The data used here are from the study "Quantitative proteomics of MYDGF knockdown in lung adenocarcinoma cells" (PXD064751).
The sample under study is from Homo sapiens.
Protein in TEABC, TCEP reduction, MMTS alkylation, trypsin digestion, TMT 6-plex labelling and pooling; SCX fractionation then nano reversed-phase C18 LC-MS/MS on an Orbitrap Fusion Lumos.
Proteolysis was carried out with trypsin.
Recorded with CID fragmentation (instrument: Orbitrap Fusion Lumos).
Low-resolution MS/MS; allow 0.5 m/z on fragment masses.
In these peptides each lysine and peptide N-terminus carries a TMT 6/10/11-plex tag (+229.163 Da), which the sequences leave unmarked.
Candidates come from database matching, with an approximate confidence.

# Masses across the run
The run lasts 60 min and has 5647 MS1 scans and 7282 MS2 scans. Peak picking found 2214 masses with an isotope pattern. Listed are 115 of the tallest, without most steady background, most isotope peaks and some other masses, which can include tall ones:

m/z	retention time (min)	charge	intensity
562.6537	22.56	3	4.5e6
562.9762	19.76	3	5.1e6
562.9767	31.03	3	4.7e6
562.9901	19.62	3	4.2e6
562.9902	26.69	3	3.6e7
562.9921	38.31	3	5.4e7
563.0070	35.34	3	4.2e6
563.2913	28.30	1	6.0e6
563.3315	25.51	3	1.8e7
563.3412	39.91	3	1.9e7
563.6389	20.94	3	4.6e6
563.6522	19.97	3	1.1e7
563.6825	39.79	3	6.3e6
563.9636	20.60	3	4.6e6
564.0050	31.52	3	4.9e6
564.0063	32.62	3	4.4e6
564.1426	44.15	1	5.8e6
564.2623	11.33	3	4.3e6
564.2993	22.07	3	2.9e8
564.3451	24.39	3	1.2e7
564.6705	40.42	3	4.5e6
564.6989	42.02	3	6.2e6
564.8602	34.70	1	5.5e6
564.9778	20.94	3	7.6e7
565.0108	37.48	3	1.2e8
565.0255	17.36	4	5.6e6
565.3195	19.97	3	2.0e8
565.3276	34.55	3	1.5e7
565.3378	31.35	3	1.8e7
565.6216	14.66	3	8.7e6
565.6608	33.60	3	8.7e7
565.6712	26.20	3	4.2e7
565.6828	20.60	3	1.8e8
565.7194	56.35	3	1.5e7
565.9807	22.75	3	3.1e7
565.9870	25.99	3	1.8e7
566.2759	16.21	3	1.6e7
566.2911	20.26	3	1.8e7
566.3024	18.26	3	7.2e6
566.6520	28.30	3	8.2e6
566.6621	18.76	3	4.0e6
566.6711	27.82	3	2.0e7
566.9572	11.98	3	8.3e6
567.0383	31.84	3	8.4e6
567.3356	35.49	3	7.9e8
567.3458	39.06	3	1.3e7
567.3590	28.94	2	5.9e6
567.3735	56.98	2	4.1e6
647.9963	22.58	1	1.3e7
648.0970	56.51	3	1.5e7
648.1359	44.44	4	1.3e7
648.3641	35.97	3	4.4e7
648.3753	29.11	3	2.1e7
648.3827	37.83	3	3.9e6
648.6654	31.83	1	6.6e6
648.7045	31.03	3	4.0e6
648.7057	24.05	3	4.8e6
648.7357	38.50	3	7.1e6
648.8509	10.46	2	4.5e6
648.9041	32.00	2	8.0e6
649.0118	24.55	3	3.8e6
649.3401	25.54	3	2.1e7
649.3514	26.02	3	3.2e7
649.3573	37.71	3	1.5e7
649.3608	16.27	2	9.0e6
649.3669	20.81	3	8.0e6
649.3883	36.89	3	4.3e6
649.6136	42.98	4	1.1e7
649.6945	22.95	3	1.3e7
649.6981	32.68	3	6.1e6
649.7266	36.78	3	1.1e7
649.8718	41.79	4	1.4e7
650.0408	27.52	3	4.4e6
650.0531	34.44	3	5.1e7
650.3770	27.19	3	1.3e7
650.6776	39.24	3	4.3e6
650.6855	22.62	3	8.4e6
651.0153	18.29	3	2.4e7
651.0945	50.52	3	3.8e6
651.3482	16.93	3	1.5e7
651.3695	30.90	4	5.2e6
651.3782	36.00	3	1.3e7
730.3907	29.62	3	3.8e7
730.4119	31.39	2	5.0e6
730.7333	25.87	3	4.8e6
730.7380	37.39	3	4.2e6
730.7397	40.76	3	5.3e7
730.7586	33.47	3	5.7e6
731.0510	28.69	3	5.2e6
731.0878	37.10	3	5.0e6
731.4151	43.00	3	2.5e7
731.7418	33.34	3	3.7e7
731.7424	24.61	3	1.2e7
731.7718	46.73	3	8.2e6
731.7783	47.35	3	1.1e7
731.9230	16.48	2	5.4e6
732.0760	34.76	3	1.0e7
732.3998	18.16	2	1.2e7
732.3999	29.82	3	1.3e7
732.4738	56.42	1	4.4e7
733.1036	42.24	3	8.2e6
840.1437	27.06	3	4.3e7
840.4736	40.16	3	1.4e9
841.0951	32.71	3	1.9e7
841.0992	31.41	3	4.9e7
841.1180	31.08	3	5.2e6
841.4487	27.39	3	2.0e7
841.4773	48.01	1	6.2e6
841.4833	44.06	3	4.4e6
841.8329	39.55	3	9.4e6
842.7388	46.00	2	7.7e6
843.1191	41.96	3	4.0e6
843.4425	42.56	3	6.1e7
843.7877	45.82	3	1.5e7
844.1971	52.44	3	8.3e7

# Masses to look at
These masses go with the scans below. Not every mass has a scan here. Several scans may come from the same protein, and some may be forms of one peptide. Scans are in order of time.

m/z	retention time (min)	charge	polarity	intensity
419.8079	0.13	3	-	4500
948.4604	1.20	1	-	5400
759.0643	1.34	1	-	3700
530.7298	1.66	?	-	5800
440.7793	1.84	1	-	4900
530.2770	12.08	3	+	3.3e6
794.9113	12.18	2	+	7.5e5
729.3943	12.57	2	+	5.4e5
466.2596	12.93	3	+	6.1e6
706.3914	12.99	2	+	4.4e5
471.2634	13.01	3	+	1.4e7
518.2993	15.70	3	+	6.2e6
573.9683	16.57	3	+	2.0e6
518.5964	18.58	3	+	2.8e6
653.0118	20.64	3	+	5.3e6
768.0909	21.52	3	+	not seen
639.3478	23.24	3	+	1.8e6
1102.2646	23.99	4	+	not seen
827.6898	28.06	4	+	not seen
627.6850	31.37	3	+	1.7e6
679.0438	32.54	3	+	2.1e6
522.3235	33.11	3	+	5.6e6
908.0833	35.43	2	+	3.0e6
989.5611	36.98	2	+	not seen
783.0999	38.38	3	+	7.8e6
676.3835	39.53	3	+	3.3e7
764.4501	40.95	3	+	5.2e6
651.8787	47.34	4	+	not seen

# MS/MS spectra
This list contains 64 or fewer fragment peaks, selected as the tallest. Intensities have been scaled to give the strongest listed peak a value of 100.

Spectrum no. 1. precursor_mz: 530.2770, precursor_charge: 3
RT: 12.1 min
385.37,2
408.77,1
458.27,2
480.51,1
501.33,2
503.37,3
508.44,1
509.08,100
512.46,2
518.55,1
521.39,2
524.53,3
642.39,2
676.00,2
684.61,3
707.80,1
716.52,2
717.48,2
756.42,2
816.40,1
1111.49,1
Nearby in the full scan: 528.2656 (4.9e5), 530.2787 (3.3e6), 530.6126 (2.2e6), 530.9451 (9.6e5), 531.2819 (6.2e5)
Best match: NNALNPEEM[Oxidation]RR
Confidence: probable, 90%
Close rivals: nothing close
Protein: Importin subunit alpha-7 (KPNA6, O60684)
Identified fragments: 524.53 -> precursor-H2O³⁺ | 756.42 -> b5

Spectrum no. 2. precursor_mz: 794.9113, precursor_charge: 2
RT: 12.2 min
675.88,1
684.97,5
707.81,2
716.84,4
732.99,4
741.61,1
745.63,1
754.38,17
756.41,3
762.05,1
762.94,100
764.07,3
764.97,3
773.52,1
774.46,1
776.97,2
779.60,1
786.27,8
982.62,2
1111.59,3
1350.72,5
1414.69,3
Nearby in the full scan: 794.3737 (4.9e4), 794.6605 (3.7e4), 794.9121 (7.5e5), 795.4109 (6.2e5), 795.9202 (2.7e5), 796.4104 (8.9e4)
Best match: NNALNPEEM[Oxidation]RR
Confidence: probable, 90%
Close rivals: nothing close
Protein: Importin subunit alpha-7 (KPNA6, O60684)
Identified fragments: 1414.69 -> b10 | 1111.59 -> b8 | 756.41 -> b5 | 982.62 -> b7

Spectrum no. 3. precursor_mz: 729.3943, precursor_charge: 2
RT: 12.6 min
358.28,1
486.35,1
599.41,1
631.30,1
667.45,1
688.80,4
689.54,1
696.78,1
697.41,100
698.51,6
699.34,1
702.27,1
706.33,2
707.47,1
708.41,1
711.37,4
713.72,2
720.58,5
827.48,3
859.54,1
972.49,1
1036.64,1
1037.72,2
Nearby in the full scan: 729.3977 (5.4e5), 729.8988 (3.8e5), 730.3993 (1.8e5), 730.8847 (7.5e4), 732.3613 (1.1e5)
Best match: QQLVETHM[Oxidation]AR
Confidence: probable, 90%
Close rivals: nothing close
Protein: Amyloid-beta precursor protein (APP, P05067)
Identified fragments: 698.51 -> b4 | 720.58 -> precursor-H2O²⁺ | 827.48 -> b5 | 699.34 -> b4 iso1

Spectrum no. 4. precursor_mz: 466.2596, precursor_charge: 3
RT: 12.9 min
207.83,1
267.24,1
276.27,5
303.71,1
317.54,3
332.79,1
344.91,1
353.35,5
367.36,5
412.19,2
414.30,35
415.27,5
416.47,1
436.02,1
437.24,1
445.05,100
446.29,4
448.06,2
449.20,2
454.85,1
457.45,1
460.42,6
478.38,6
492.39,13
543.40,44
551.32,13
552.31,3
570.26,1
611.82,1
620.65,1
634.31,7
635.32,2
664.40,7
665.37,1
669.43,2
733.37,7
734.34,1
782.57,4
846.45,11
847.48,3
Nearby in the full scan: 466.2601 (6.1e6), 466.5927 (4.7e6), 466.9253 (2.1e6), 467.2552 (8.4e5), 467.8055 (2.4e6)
Best match: Q[Deamidated]M[Oxidation]QVLHPAAR
Confidence: favoured, 70%
Close rivals: QM[Oxidation]Q[Deamidated]VLHPAAR [outside chance, 30%]
Protein: T-complex protein 1 subunit delta (CCT4, P50991)
Identified fragments, assuming the first: 414.30 -> y4 | 492.39 -> b6²⁺ | 551.32 -> y5 | 846.45 -> b5 | 664.40 -> y6 | 733.37 -> b4 | 634.31 -> b3 | 460.42 -> precursor-H2O³⁺ | 478.38 -> a2 | 415.27 -> y4 iso1 | 276.27 -> y5²⁺ | 552.31 -> y5 iso1 | 847.48 -> b5 iso1 | 635.32 -> b3 iso1 | 734.34 -> b4 iso1 | 665.37 -> y6 iso1

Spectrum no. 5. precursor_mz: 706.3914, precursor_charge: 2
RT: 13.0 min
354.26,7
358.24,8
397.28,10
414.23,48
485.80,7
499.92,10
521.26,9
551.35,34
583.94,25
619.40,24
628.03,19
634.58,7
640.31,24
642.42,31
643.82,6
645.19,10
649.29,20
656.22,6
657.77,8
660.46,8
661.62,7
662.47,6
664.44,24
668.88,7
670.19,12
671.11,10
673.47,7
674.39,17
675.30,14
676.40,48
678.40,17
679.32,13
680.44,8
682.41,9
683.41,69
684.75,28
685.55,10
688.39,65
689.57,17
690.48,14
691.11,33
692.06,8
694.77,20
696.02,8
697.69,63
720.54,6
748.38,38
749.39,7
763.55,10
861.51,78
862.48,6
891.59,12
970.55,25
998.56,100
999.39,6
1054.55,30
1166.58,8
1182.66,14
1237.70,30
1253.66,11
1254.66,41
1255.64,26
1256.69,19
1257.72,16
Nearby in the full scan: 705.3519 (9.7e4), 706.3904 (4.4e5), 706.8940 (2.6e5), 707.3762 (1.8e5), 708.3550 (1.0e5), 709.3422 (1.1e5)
Best match: QM[Dioxidation]QVLHPAAR
Confidence: probable, 90%
Close rivals: nothing close
Protein: T-complex protein 1 subunit delta (CCT4, P50991)
Identified fragments: 998.56 -> b6 | 861.51 -> b5 | 697.69 -> precursor-H2O²⁺ | 414.23 -> y4 | 748.38 -> b4 | 551.35 -> y5 | 1054.55 -> y9 | 1237.70 -> b9 | 583.94 -> b8²⁺ | 970.55 -> a6 | 619.40 -> b9²⁺ | 664.44 -> y6 | 649.29 -> b3 | 891.59 -> y8 | 397.28 -> y4-NH3 | 499.92 -> b6²⁺ | 763.55 -> y7 | 521.26 -> b2 | 1166.58 -> b8 | 358.24 -> b1 | 749.39 -> b4 iso1 | 862.48 -> b5 iso1 | 720.54 -> a4 | 999.39 -> b6 iso1

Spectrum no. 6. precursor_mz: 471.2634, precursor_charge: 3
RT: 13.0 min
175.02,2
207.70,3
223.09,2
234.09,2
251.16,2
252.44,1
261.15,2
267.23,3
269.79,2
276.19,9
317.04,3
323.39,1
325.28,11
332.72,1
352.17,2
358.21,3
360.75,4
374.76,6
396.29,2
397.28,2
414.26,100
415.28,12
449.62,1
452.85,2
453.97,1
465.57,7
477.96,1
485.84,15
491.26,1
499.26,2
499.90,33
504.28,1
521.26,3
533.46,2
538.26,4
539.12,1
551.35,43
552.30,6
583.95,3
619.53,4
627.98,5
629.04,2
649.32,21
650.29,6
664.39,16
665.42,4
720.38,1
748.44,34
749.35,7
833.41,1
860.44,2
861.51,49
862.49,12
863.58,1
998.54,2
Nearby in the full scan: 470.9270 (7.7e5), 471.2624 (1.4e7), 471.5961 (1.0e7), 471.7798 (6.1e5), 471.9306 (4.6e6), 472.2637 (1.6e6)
The same neutral mass as scan 5, in a different charge state and at about the same time. Shared peaks include scan 5's b5, b6, b6²⁺, b8²⁺, b9²⁺, y4, y5 and y6.
Best match: QM[Dioxidation]QVLHPAAR
Confidence: probable, 90%
Close rivals: nothing close
Protein: T-complex protein 1 subunit delta (CCT4, P50991)
Identified fragments: 414.26 -> y4 | 861.51 -> b5 | 551.35 -> y5 | 748.44 -> b4 | 499.90 -> b6²⁺ | 649.32 -> b3 | 664.39 -> y6 | 415.28 -> y4 iso1 | 862.49 -> b5 iso1 | 325.28 -> b3²⁺ | 276.19 -> y5²⁺ | 749.35 -> b4 iso1 | 374.76 -> b4²⁺ | 650.29 -> b3 iso1 | 552.30 -> y5 iso1 | 619.53 -> b9²⁺ | 665.42 -> y6 iso1 | 521.26 -> b2 | 583.95 -> b8²⁺ | 267.23 -> y5-H2O²⁺ | 207.70 -> y4²⁺ | 358.21 -> b1 | 261.15 -> b2²⁺ | 998.54 -> b6

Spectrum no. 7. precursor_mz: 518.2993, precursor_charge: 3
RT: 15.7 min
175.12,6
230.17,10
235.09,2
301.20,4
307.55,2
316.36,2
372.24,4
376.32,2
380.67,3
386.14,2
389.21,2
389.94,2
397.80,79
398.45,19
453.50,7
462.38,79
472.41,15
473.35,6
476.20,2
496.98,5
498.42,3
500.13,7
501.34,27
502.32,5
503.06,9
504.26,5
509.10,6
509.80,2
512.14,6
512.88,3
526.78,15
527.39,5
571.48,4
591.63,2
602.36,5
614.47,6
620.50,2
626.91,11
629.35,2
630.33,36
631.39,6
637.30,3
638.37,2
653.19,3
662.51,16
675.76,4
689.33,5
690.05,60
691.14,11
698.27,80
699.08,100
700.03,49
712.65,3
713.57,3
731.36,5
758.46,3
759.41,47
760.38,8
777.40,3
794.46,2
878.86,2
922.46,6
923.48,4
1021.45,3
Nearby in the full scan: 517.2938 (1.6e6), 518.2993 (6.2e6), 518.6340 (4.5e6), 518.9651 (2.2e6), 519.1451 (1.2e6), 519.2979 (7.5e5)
Best match: AAQ[Deamidated]EEYVKR
Confidence: secure, 99%
Close rivals: nothing close
Protein: Fructose-bisphosphate aldolase A (ALDOA, P04075)
Identified fragments: 397.80 -> y4²⁺ | 462.38 -> y5²⁺ | 690.05 -> b8²⁺ | 759.41 -> b5 | 630.33 -> b4 | 501.34 -> b3 | 526.78 -> y6²⁺ | 626.91 -> y8²⁺ | 760.38 -> b5 iso1 | 922.46 -> b6 | 614.47 -> y3-NH3 | 175.12 -> y1 | 372.24 -> b2 | 301.20 -> b1 | 1021.45 -> b7 | 794.46 -> y4

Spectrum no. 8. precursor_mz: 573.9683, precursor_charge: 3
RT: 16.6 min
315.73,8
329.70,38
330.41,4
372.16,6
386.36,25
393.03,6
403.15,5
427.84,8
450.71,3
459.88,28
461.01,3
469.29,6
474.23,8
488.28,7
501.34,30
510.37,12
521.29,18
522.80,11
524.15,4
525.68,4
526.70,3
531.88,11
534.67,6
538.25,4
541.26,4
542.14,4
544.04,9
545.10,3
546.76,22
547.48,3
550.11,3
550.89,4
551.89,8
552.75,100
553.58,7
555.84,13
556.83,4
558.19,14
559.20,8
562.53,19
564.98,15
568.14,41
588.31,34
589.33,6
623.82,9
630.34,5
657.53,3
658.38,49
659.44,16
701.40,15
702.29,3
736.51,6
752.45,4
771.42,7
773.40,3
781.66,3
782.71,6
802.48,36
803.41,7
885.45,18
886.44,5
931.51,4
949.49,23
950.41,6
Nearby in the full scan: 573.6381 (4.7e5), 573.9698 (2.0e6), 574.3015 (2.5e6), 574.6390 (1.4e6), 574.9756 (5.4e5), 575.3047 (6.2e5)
Best match: YQHLM[Oxidation]TINANNR
Confidence: secure, 99%
Close rivals: nothing close
Protein: SWI/SNF-related matrix-associated actin-dependent regulator of chromatin subfamily A containing DEAD/H box 1 (SMARCAD1, Q9H4L7)
Identified fragments: 658.38 -> b3 | 568.14 -> precursor-H2O³⁺ | 329.70 -> b3²⁺ | 802.48 -> y7 | 588.31 -> y5 | 501.34 -> b6-H2O²⁺ | 459.88 -> b5²⁺ | 386.36 -> b4²⁺ | 949.49 -> y8 | 521.29 -> b2 | 701.40 -> y6 | 510.37 -> b6²⁺ | 531.88 -> y9²⁺ | 522.80 -> y9-H2O²⁺ | 623.82 -> b8²⁺ | 474.23 -> y4 | 771.42 -> b4 | 803.41 -> y7 iso1 | 589.33 -> y5 iso1 | 950.41 -> y8 iso1 | 630.34 -> a3 | 403.15 -> y3 | 931.51 -> y8-H2O | 773.40 -> b11²⁺ | 702.29 -> y6 iso1

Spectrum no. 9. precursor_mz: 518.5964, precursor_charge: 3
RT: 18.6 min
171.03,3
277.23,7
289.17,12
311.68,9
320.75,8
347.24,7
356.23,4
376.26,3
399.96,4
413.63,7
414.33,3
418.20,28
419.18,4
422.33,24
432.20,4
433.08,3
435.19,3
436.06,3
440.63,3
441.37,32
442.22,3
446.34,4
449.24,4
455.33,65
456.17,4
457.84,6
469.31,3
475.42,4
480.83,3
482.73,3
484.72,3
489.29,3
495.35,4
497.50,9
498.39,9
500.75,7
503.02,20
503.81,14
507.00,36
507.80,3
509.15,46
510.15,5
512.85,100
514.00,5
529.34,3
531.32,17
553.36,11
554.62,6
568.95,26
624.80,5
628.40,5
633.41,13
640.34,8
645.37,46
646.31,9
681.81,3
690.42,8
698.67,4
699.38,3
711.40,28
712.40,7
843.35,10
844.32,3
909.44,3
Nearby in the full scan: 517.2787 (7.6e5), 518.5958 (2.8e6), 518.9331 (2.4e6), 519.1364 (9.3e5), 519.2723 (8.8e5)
Best match: HGEST[Dehydrated]WNLENR
Confidence: favoured, 80%
Close rivals: HGES[Dehydrated]TWNLENR [outside chance, 5%]
Protein: Probable phosphoglycerate mutase 4 (PGAM4, Q8N0Y7)
Identified fragments, assuming the first: 455.33 -> b6²⁺ | 645.37 -> y5 | 418.20 -> y3 | 568.95 -> b8²⁺ | 531.32 -> y4 | 633.41 -> b9²⁺ | 289.17 -> y2 | 553.36 -> b3 | 646.31 -> y5 iso1 | 320.75 -> b4²⁺ | 640.34 -> b4 | 690.42 -> b10²⁺ | 457.84 -> y7²⁺ | 419.18 -> y3 iso1 | 909.44 -> b6

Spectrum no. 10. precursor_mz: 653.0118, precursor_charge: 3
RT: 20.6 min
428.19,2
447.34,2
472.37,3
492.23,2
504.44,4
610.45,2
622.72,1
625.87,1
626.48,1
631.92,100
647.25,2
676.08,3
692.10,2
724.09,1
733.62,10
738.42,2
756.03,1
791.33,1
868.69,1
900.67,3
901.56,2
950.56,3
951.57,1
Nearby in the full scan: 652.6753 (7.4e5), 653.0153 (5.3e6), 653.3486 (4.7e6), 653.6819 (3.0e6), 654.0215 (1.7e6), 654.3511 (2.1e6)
Best match: M[Oxidation]DDREDLVYQAK
Confidence: secure, 99%
Close rivals: nothing close
Protein: 14-3-3 protein epsilon (YWHAE, P62258)
Identified fragments: 733.62 -> y10²⁺ | 504.44 -> b6²⁺ | 676.08 -> y9²⁺ | 950.56 -> y6 | 647.25 -> precursor-H2O³⁺ | 951.57 -> y6 iso1

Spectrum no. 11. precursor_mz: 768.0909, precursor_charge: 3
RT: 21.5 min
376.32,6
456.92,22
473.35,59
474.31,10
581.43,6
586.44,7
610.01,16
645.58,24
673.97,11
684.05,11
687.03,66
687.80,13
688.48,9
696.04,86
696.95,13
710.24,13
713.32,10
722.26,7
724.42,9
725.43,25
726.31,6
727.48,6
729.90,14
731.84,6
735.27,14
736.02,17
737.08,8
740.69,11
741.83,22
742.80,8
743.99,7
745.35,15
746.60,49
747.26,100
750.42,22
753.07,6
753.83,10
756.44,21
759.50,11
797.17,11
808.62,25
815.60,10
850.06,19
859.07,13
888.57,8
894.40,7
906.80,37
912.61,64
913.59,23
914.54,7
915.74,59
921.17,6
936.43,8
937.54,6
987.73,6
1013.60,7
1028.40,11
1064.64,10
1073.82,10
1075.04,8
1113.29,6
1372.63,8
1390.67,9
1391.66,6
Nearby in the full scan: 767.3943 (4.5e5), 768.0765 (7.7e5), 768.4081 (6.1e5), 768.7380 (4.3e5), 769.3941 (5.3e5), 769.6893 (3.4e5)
Best match: VN[Deamidated]HEPEPAGGATPGATLPK
Confidence: probable, 95%
Close rivals: nothing close
Protein: Myc box-dependent-interacting protein 1 (BIN1, O00499)
Identified fragments: 696.04 -> b12²⁺ | 687.03 -> b12-H2O²⁺ | 912.61 -> y7 | 473.35 -> y2 | 915.74 -> b17²⁺ | 808.62 -> b15²⁺ | 645.58 -> b11²⁺ | 913.59 -> y7 iso1 | 456.92 -> y7²⁺ | 850.06 -> b16-H2O²⁺ | 610.01 -> b10²⁺ | 859.07 -> b16²⁺ | 710.24 -> b4 | 684.05 -> y13²⁺ | 797.17 -> y15²⁺ | 815.60 -> y6 | 474.31 -> y2 iso1 | 1390.67 -> b12 | 1372.63 -> b12-H2O | 936.43 -> b6 | 586.44 -> y3 | 1013.60 -> y8 | 376.32 -> y1 | 987.73 -> y18²⁺ | 921.17 -> y17-H2O²⁺ | 1391.66 -> b12 iso1 | 937.54 -> b6 iso1

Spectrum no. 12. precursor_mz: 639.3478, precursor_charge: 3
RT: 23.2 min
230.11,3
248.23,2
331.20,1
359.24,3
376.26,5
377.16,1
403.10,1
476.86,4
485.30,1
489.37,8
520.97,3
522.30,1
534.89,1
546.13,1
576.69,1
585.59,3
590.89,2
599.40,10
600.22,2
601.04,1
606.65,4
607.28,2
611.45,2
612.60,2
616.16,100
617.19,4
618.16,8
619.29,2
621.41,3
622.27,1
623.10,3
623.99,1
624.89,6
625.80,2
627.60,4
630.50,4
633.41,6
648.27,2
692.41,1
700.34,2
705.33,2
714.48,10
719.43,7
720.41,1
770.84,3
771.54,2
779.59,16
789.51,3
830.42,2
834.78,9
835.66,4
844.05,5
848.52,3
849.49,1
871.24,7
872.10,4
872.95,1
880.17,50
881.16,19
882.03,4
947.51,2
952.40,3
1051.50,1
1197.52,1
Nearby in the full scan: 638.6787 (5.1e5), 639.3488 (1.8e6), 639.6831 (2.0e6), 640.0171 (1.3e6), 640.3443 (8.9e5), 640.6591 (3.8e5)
Best match: EYRQM[Dioxidation]VETELK
Confidence: probable, 85%
Close rivals: nothing close
Protein: 14-3-3 protein epsilon (YWHAE, P62258)
Identified fragments: 779.59 -> y10²⁺ | 714.48 -> b9²⁺ | 599.40 -> b7²⁺ | 489.37 -> y2 | 719.43 -> y4 | 376.26 -> y1 | 952.40 -> b5-NH3 | 848.52 -> y5 | 947.51 -> y6 | 1197.52 -> b7 | 720.41 -> y4 iso1 | 377.16 -> y1 iso1 | 849.49 -> y5 iso1

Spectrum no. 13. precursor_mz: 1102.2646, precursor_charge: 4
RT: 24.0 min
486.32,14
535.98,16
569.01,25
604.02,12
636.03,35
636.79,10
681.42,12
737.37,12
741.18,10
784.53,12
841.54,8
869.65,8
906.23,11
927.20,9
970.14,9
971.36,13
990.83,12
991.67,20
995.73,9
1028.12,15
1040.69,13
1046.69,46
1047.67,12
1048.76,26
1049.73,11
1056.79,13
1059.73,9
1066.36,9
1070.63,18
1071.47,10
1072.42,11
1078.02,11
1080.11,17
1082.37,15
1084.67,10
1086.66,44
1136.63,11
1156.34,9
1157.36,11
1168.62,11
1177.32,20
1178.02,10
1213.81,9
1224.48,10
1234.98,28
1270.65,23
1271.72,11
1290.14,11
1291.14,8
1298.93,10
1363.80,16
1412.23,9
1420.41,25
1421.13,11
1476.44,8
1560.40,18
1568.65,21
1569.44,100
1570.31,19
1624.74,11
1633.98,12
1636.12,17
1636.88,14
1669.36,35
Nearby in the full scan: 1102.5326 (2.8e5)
Best match: TAM[Oxidation]STPHVAEPAENEQDEQDENGAEASADLRADAM[Dioxidation]AK
Confidence: outside chance, 35%
Close rivals: nothing close
Protein: Moesin (MSN, P26038), if the peptide is right
Identified fragments: 636.03 -> b10²⁺ | 1234.98 -> y21²⁺ | 1048.76 -> y18²⁺ | 1420.41 -> y24²⁺ | 569.01 -> y8²⁺ | 1270.65 -> b10 | 1568.65 -> y27²⁺ | 1177.32 -> y20²⁺ | 1070.63 -> b8 | 1636.12 -> b29²⁺ | 535.98 -> b8²⁺ | 1363.80 -> b23²⁺ | 486.32 -> b7²⁺ | 971.36 -> b7 | 784.53 -> b13²⁺ | 737.37 -> b5 | 681.42 -> y4 | 1136.63 -> y8 | 906.23 -> b15²⁺ | 1271.72 -> b10 iso1 | 741.18 -> y12²⁺ | 1298.93 -> y22²⁺ | 1071.47 -> b8 iso1 | 970.14 -> b16²⁺ | 1156.34 -> b19²⁺ | 1213.81 -> b20²⁺ | 869.65 -> y15²⁺

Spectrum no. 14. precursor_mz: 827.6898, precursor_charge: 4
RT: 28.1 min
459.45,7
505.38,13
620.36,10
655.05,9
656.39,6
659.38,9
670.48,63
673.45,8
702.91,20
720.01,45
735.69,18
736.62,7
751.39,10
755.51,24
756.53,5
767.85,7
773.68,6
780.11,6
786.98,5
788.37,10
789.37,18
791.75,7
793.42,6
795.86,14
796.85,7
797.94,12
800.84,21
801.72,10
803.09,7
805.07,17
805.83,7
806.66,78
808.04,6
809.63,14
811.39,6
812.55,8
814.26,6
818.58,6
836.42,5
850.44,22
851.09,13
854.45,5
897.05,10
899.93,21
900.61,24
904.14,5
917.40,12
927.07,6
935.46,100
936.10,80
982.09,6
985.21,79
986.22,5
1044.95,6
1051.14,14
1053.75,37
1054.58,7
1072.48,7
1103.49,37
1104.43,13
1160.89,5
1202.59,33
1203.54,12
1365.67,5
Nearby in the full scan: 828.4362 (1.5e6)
Best match: EASAAEEADVHVAVVVRPGNAGLTDDEK
Confidence: secure, 99%
Close rivals: nothing close
Protein: Enolase-phosphatase E1 (ENOPH1, Q9UHY7)
Identified fragments: 935.46 -> y16²⁺ or b26³⁺ | 985.21 -> y17²⁺ | 670.48 -> b11²⁺ | 720.01 -> b12²⁺ | 1103.49 -> b9 or y19²⁺ | 1053.75 -> y18²⁺ | 1202.59 -> b10 | 755.51 -> b13²⁺ | 850.44 -> y14²⁺ | 899.93 -> y15²⁺ | 702.91 -> y18³⁺ | 805.07 -> b14²⁺ | 795.86 -> b14-H2O²⁺ | 505.38 -> y2 | 1203.54 -> b10 iso1 | 797.94 -> y21³⁺ | 917.40 -> b7 | 751.39 -> y12²⁺ | 620.36 -> y3 | 788.37 -> b6 | 897.05 -> b25³⁺ | 659.38 -> b5 | 673.45 -> y11²⁺ | 818.58 -> y5-H2O | 982.09 -> b17²⁺ | 836.42 -> y5 | 1160.89 -> y20²⁺ | 904.14 -> b16²⁺ | 854.45 -> b15²⁺

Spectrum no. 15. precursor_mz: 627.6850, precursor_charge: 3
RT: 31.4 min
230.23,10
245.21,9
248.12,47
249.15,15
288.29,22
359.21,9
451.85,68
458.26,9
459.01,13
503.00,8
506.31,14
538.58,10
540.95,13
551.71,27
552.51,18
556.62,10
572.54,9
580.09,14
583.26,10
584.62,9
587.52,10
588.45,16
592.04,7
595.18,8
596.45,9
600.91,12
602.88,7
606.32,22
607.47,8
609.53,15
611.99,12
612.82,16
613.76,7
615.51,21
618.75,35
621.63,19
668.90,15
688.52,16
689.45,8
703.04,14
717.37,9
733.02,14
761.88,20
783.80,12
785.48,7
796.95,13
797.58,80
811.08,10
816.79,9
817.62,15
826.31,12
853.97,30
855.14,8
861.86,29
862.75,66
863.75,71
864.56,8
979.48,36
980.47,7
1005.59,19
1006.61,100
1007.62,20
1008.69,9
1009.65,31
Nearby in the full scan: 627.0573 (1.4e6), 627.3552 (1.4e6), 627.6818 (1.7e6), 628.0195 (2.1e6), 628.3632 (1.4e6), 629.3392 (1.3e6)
Best match: EFPNFDKQELR
Confidence: secure, 99%
Close rivals: nothing close
Protein: SWI/SNF-related matrix-associated actin-dependent regulator of chromatin subfamily A containing DEAD/H box 1 (SMARCAD1, Q9H4L7)
Identified fragments: 797.58 -> b9²⁺ | 451.85 -> y5²⁺ | 979.48 -> b6 | 853.97 -> b10²⁺ | 288.29 -> y2 | 761.88 -> y10²⁺ | 688.52 -> y9²⁺ | 668.90 -> b7²⁺ | 506.31 -> b2 | 733.02 -> b8²⁺ | 583.26 -> y7²⁺ | 359.21 -> b1 | 717.37 -> b4 | 980.47 -> b6 iso1

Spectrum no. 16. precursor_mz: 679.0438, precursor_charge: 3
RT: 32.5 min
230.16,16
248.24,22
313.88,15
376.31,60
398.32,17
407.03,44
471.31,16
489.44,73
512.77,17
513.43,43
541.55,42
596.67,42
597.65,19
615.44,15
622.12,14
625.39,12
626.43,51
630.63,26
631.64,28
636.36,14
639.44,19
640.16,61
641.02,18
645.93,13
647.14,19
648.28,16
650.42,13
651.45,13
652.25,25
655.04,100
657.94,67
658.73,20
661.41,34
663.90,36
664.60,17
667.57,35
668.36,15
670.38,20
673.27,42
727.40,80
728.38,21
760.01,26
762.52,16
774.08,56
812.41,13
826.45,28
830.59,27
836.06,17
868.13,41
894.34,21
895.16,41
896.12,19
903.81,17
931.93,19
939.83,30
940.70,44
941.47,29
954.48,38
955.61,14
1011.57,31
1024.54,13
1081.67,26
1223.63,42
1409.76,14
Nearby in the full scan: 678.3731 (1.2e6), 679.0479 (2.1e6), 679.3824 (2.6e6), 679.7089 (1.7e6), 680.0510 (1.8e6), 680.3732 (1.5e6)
Best match: APDVDVQGPDWHLK
Confidence: secure, 99%
Close rivals: nothing close
Protein: Neuroblast differentiation-associated protein AHNAK (AHNAK, Q09666)
Identified fragments: 655.04 -> y9²⁺ | 727.40 -> b5 | 489.44 -> y2 | 376.31 -> y1 | 774.08 -> b12²⁺ | 626.43 -> y3 | 407.03 -> y4²⁺ | 1223.63 -> b10 | 673.27 -> precursor-H2O³⁺ | 541.55 -> y7²⁺ | 868.13 -> y13²⁺ | 954.48 -> b7 | 1011.57 -> b8 | 826.45 -> b6 | 830.59 -> b13²⁺ | 1081.67 -> y7 | 728.38 -> b5 iso1 | 398.32 -> b2 | 512.77 -> y6²⁺ | 471.31 -> y2-H2O | 313.88 -> y3²⁺ | 955.61 -> b7 iso1 | 1409.76 -> b11 | 812.41 -> y4 | 645.93 -> y9-H2O²⁺ | 1024.54 -> y6

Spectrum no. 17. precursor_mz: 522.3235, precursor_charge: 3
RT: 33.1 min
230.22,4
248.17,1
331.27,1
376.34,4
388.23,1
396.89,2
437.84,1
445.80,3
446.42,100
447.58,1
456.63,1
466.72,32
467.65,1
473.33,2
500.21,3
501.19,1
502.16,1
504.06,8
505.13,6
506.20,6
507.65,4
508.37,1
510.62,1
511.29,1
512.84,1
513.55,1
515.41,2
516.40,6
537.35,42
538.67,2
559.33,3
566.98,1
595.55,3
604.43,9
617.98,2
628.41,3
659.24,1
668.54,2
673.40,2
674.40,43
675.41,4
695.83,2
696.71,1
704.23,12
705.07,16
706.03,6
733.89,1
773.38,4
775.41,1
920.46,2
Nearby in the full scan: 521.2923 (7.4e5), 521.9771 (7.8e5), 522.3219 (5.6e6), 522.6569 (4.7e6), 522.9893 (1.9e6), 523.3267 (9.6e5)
Best match: TVEDVFLRK
Confidence: secure, 99%
Close rivals: nothing close
Protein: Small ribosomal subunit protein uS3m (MRPS24, Q96EL2)
Identified fragments: 446.42 -> y5²⁺ | 674.40 -> b4 | 504.06 -> y6²⁺ | 516.40 -> precursor-H2O³⁺ | 773.38 -> b5 | 675.41 -> b4 iso1 | 376.34 -> y1 | 559.33 -> b3 | 628.41 -> y3-NH3 | 595.55 -> b8²⁺ | 617.98 -> y8²⁺

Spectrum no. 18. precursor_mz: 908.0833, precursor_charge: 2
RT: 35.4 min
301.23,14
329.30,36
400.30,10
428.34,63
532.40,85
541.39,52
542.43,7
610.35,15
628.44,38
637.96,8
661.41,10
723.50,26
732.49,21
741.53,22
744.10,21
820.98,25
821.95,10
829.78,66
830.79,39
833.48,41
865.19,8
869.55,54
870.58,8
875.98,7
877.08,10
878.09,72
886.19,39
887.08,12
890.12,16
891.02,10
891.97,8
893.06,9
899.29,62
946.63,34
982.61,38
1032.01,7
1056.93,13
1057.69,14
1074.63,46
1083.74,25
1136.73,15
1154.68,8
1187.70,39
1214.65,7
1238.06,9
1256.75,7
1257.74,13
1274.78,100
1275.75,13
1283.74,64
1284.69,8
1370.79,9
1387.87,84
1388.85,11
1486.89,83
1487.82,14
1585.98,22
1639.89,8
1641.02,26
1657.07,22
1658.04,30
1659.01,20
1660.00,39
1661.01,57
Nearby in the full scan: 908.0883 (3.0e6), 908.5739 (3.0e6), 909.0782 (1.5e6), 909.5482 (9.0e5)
Best match: VVISLQLTAEKR
Confidence: secure, 99%
Close rivals: nothing close
Protein: Peroxiredoxin-6 (PRDX6, P30041)
Identified fragments: 1274.78 -> y9 | 532.40 -> y2 | 1387.87 -> y10 | 1486.89 -> y11 | 1283.74 -> b10 | 428.34 -> b2 | 899.29 -> precursor-H2O²⁺ | 869.55 -> b6 | 541.39 -> b3 | 1074.63 -> y7 | 833.48 -> y5 | 1187.70 -> y8 | 628.44 -> b4 | 982.61 -> b7 | 329.30 -> b1 | 946.63 -> y6 | 723.50 -> b5-H2O | 1641.02 -> b11 | 820.98 -> b11²⁺ | 1083.74 -> b8 | 741.53 -> b5 | 744.10 -> y11²⁺ | 732.49 -> y4 | 1136.73 -> b9-H2O | 610.35 -> b4-H2O | 1057.69 -> y7-NH3 | 1487.82 -> y11 iso1 | 301.23 -> a1 | 1275.75 -> y9 iso1 | 1257.74 -> y9-NH3 | 1388.85 -> y10 iso1 | 661.41 -> y3 | 400.30 -> a2 | 1370.79 -> y10-NH3 | 1284.69 -> b10 iso1 | 870.58 -> b6 iso1 | 637.96 -> y9²⁺ | 1154.68 -> b9 | 1256.75 -> y9-H2O | 542.43 -> b3 iso1

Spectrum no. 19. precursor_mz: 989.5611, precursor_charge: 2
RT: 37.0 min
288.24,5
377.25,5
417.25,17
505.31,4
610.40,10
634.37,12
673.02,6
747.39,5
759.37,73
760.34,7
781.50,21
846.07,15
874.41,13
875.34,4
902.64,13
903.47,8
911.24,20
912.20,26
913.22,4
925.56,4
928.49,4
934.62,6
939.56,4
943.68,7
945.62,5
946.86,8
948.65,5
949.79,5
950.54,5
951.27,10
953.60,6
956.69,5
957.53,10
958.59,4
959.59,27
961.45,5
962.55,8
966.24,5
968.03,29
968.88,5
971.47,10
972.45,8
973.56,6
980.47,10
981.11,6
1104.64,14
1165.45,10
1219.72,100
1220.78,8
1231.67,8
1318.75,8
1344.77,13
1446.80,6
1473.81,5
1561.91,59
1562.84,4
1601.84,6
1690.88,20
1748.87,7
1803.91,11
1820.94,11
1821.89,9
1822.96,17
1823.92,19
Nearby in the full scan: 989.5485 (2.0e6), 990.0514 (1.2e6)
Best match: FQELKDVQDELR
Confidence: secure, 99%
Close rivals: nothing close
Protein: Structural maintenance of chromosomes protein 2 (SMC2, O95347)
Identified fragments: 1219.72 -> b6 | 759.37 -> y6 | 1561.91 -> b9 | 781.50 -> b9²⁺ | 1690.88 -> b10 | 417.25 -> y3 | 846.07 -> b10²⁺ | 1104.64 -> b5 | 874.41 -> y7 | 902.64 -> b11²⁺ | 1344.77 -> y9 | 634.37 -> b3 | 1803.91 -> b11 | 610.40 -> b6²⁺ | 980.47 -> precursor-H2O²⁺ | 1318.75 -> b7 | 1220.78 -> b6 iso1 | 1231.67 -> y8 | 760.34 -> y6 iso1 | 1601.84 -> y11 | 673.02 -> y9²⁺ | 1446.80 -> b8 | 1473.81 -> y10 | 288.24 -> y2 | 747.39 -> b4 | 377.25 -> b1 | 875.34 -> y7 iso1 | 1562.84 -> b9 iso1 | 505.31 -> b2

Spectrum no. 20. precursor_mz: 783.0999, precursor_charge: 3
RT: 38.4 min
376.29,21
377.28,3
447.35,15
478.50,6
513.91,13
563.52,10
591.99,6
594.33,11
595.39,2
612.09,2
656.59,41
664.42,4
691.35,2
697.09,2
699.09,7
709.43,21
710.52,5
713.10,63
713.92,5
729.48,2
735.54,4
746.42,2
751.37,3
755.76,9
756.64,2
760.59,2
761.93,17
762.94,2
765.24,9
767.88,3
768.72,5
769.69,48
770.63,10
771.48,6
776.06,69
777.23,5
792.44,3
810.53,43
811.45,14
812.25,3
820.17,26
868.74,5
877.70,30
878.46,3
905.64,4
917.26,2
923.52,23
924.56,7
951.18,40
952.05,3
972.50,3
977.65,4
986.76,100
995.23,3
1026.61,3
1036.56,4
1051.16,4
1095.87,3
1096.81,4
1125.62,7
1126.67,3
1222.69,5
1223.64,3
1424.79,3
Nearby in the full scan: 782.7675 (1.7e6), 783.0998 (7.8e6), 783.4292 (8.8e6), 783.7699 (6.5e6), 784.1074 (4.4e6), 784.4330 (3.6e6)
Best match: HLAEQFAVGEIITDM[Oxidation]AK
Confidence: secure, 99%
Close rivals: nothing close
Protein: Serine/threonine-protein kinase VRK1 (VRK1, Q99986)
Identified fragments: 986.76 -> b16²⁺ | 713.10 -> b11²⁺ | 769.69 -> b12²⁺ | 810.53 -> y5 | 656.59 -> b10²⁺ | 951.18 -> b15²⁺ | 877.70 -> b14²⁺ | 820.17 -> b13²⁺ | 923.52 -> y6 | 709.43 -> y4 | 376.29 -> y1 | 447.35 -> y2 | 811.45 -> y5 iso1 | 513.91 -> b7²⁺ | 594.33 -> y3 | 563.52 -> b8²⁺ | 924.56 -> y6 iso1 | 1125.62 -> b8 | 591.99 -> b9²⁺ | 1222.69 -> y9 | 710.52 -> y4 iso1 | 1036.56 -> y7 | 1026.61 -> b7 | 792.44 -> y5-H2O | 1424.79 -> b11 | 1126.67 -> b8 iso1 | 377.28 -> y1 iso1 | 1223.64 -> y9 iso1 | 697.09 -> y11²⁺ | 595.39 -> y3 iso1 | 691.35 -> y4-H2O

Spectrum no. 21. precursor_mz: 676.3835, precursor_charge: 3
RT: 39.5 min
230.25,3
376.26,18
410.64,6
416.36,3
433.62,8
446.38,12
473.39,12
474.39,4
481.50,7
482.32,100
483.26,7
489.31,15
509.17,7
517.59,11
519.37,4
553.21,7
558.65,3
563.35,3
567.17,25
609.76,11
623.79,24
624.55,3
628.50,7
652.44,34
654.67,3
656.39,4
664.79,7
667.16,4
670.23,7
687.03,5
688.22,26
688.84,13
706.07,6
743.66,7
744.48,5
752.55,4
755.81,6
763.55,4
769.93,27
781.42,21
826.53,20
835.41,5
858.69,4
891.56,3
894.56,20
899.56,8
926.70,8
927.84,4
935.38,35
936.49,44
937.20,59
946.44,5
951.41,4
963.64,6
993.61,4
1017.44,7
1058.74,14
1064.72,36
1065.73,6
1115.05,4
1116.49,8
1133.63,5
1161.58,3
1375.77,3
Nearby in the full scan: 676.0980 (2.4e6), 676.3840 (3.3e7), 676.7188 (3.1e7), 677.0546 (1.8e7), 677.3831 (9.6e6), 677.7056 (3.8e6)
Best match: GM[Dioxidation]LREDAVLEYLK
Confidence: probable, 85%
Close rivals: nothing close
Protein: Moesin (MSN, P26038)
Identified fragments: 482.32 -> b6²⁺ | 1064.72 -> y7 | 652.44 -> y3 | 769.93 -> b11²⁺ | 688.22 -> b10²⁺ | 567.17 -> b8²⁺ | 623.79 -> b9²⁺ | 781.42 -> y4 | 826.53 -> b12²⁺ | 894.56 -> y5 | 376.26 -> y1 | 489.31 -> y2 | 473.39 -> b6-H2O²⁺ | 517.59 -> b7²⁺ | 1017.44 -> b7-NH3 | 1065.73 -> y7 iso1 | 946.44 -> b6-NH3 | 1133.63 -> b8 | 993.61 -> y6 | 763.55 -> y4-H2O | 1375.77 -> b10 | 563.35 -> b3

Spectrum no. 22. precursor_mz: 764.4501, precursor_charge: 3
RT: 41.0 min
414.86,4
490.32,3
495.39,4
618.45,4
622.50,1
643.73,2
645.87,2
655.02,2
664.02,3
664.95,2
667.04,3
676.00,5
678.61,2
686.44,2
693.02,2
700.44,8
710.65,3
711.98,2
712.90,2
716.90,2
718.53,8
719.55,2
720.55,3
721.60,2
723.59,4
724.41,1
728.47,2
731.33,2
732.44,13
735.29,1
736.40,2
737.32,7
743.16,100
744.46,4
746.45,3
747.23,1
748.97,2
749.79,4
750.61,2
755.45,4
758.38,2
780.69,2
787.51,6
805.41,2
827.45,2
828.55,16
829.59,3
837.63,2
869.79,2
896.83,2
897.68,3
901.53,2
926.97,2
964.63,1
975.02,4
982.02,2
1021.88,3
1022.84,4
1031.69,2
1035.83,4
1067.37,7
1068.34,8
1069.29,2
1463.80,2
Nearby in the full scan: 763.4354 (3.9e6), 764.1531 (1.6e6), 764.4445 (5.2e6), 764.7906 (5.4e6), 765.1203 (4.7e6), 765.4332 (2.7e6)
Best match: LFLDRDLM[Oxidation]TLPIQNK
Confidence: secure, 99%
Close rivals: nothing close
Protein: Ferrochelatase, mitochondrial (FECH, P22830)
Identified fragments: 828.55 -> y5 | 732.44 -> b10²⁺ | 700.44 -> b4-H2O or y10-H2O²⁺ | 718.53 -> b4 | 787.51 -> y11²⁺ | 676.00 -> b9²⁺ | 723.59 -> b10-H2O²⁺ | 975.02 -> y14²⁺ | 495.39 -> b6²⁺ | 618.45 -> y3 | 414.86 -> y5²⁺ | 829.59 -> y5 iso1 | 667.04 -> b9-H2O²⁺ | 719.55 -> b4 iso1 | 1463.80 -> b10

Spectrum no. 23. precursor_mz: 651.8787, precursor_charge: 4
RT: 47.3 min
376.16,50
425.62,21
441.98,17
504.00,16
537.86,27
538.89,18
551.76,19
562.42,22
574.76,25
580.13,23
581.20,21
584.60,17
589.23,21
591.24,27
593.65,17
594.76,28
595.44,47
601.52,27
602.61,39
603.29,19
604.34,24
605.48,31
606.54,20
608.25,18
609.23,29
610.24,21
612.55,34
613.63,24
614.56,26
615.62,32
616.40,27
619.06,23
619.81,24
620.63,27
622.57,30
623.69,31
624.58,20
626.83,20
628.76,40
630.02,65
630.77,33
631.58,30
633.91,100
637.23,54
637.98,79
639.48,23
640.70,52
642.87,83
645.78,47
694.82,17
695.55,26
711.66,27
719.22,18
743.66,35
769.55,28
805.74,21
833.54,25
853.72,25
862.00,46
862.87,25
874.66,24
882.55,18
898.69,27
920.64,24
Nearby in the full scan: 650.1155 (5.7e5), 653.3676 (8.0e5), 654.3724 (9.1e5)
Best match: ELAILLGM[Dioxidation]LDPAEKDEK
Confidence: probable, 90%
Close rivals: nothing close
Protein: Peroxiredoxin-6 (PRDX6, P30041)
Identified fragments: 637.98 -> y7²⁺ | 376.16 -> y1 | 862.00 -> y11²⁺ | 769.55 -> b5 | 695.55 -> y8²⁺ | 833.54 -> y10²⁺ | 551.76 -> b8²⁺ | 882.55 -> b6

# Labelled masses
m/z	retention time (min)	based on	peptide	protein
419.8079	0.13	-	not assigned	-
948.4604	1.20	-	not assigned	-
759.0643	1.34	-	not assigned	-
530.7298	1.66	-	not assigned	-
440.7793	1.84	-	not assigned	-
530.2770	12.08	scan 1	NNALNPEEM[Oxidation]RR	KPNA6
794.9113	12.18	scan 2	NNALNPEEM[Oxidation]RR	KPNA6
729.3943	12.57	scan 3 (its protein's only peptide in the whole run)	QQLVETHM[Oxidation]AR	APP (rests on one peptide)
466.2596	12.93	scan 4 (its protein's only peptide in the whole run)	Q[Deamidated]M[Oxidation]QVLHPAAR (site uncertain)	CCT4 (rests on one peptide)
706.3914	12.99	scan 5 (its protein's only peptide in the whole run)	QM[Dioxidation]QVLHPAAR	CCT4 (rests on one peptide)
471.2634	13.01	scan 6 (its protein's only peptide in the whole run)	QM[Dioxidation]QVLHPAAR	CCT4 (rests on one peptide)
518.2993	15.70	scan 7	AAQ[Deamidated]EEYVKR	ALDOA
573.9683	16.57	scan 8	YQHLM[Oxidation]TINANNR	SMARCAD1
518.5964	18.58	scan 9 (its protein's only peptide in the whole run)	HGEST[Dehydrated]WNLENR (site uncertain)	PGAM4 (rests on one peptide)
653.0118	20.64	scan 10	M[Oxidation]DDREDLVYQAK	YWHAE
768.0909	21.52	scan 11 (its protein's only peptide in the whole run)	VN[Deamidated]HEPEPAGGATPGATLPK	BIN1 (rests on one peptide)
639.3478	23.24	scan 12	EYRQM[Dioxidation]VETELK	YWHAE
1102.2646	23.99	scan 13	TAM[Oxidation]STPHVAEPAENEQDEQDENGAEASADLRADAM[Dioxidation]AK (only a guess)	MSN, if the peptide is right
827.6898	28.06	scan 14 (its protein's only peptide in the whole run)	EASAAEEADVHVAVVVRPGNAGLTDDEK	ENOPH1 (rests on one peptide)
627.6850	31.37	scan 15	EFPNFDKQELR	SMARCAD1
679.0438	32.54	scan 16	APDVDVQGPDWHLK	AHNAK
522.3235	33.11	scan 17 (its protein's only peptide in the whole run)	TVEDVFLRK	MRPS24 (rests on one peptide)
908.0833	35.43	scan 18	VVISLQLTAEKR	PRDX6
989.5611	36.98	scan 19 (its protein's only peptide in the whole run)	FQELKDVQDELR	SMC2 (rests on one peptide)
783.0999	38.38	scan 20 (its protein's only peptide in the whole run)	HLAEQFAVGEIITDM[Oxidation]AK	VRK1 (rests on one peptide)
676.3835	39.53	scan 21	GM[Dioxidation]LREDAVLEYLK	MSN
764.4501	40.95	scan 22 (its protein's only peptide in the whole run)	LFLDRDLM[Oxidation]TLPIQNK	FECH (rests on one peptide)
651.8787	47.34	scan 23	ELAILLGM[Dioxidation]LDPAEKDEK	PRDX6

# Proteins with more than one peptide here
- Scans 8 and 15: 2 peptides of SWI/SNF-related matrix-associated actin-dependent regulator of chromatin subfamily A containing DEAD/H box 1 (SMARCAD1, Q9H4L7). These scans cover residues 262-272 and 641-652 of its 1026 residues.
- Scans 10 and 12: 2 peptides of 14-3-3 protein epsilon (YWHAE, P62258). These scans cover residues 1-12 and 84-94 of its 255 residues.
- Scans 18 and 23: 2 peptides of Peroxiredoxin-6 (PRDX6, P30041). These scans cover residues 109-125 and 163-174 of its 224 residues.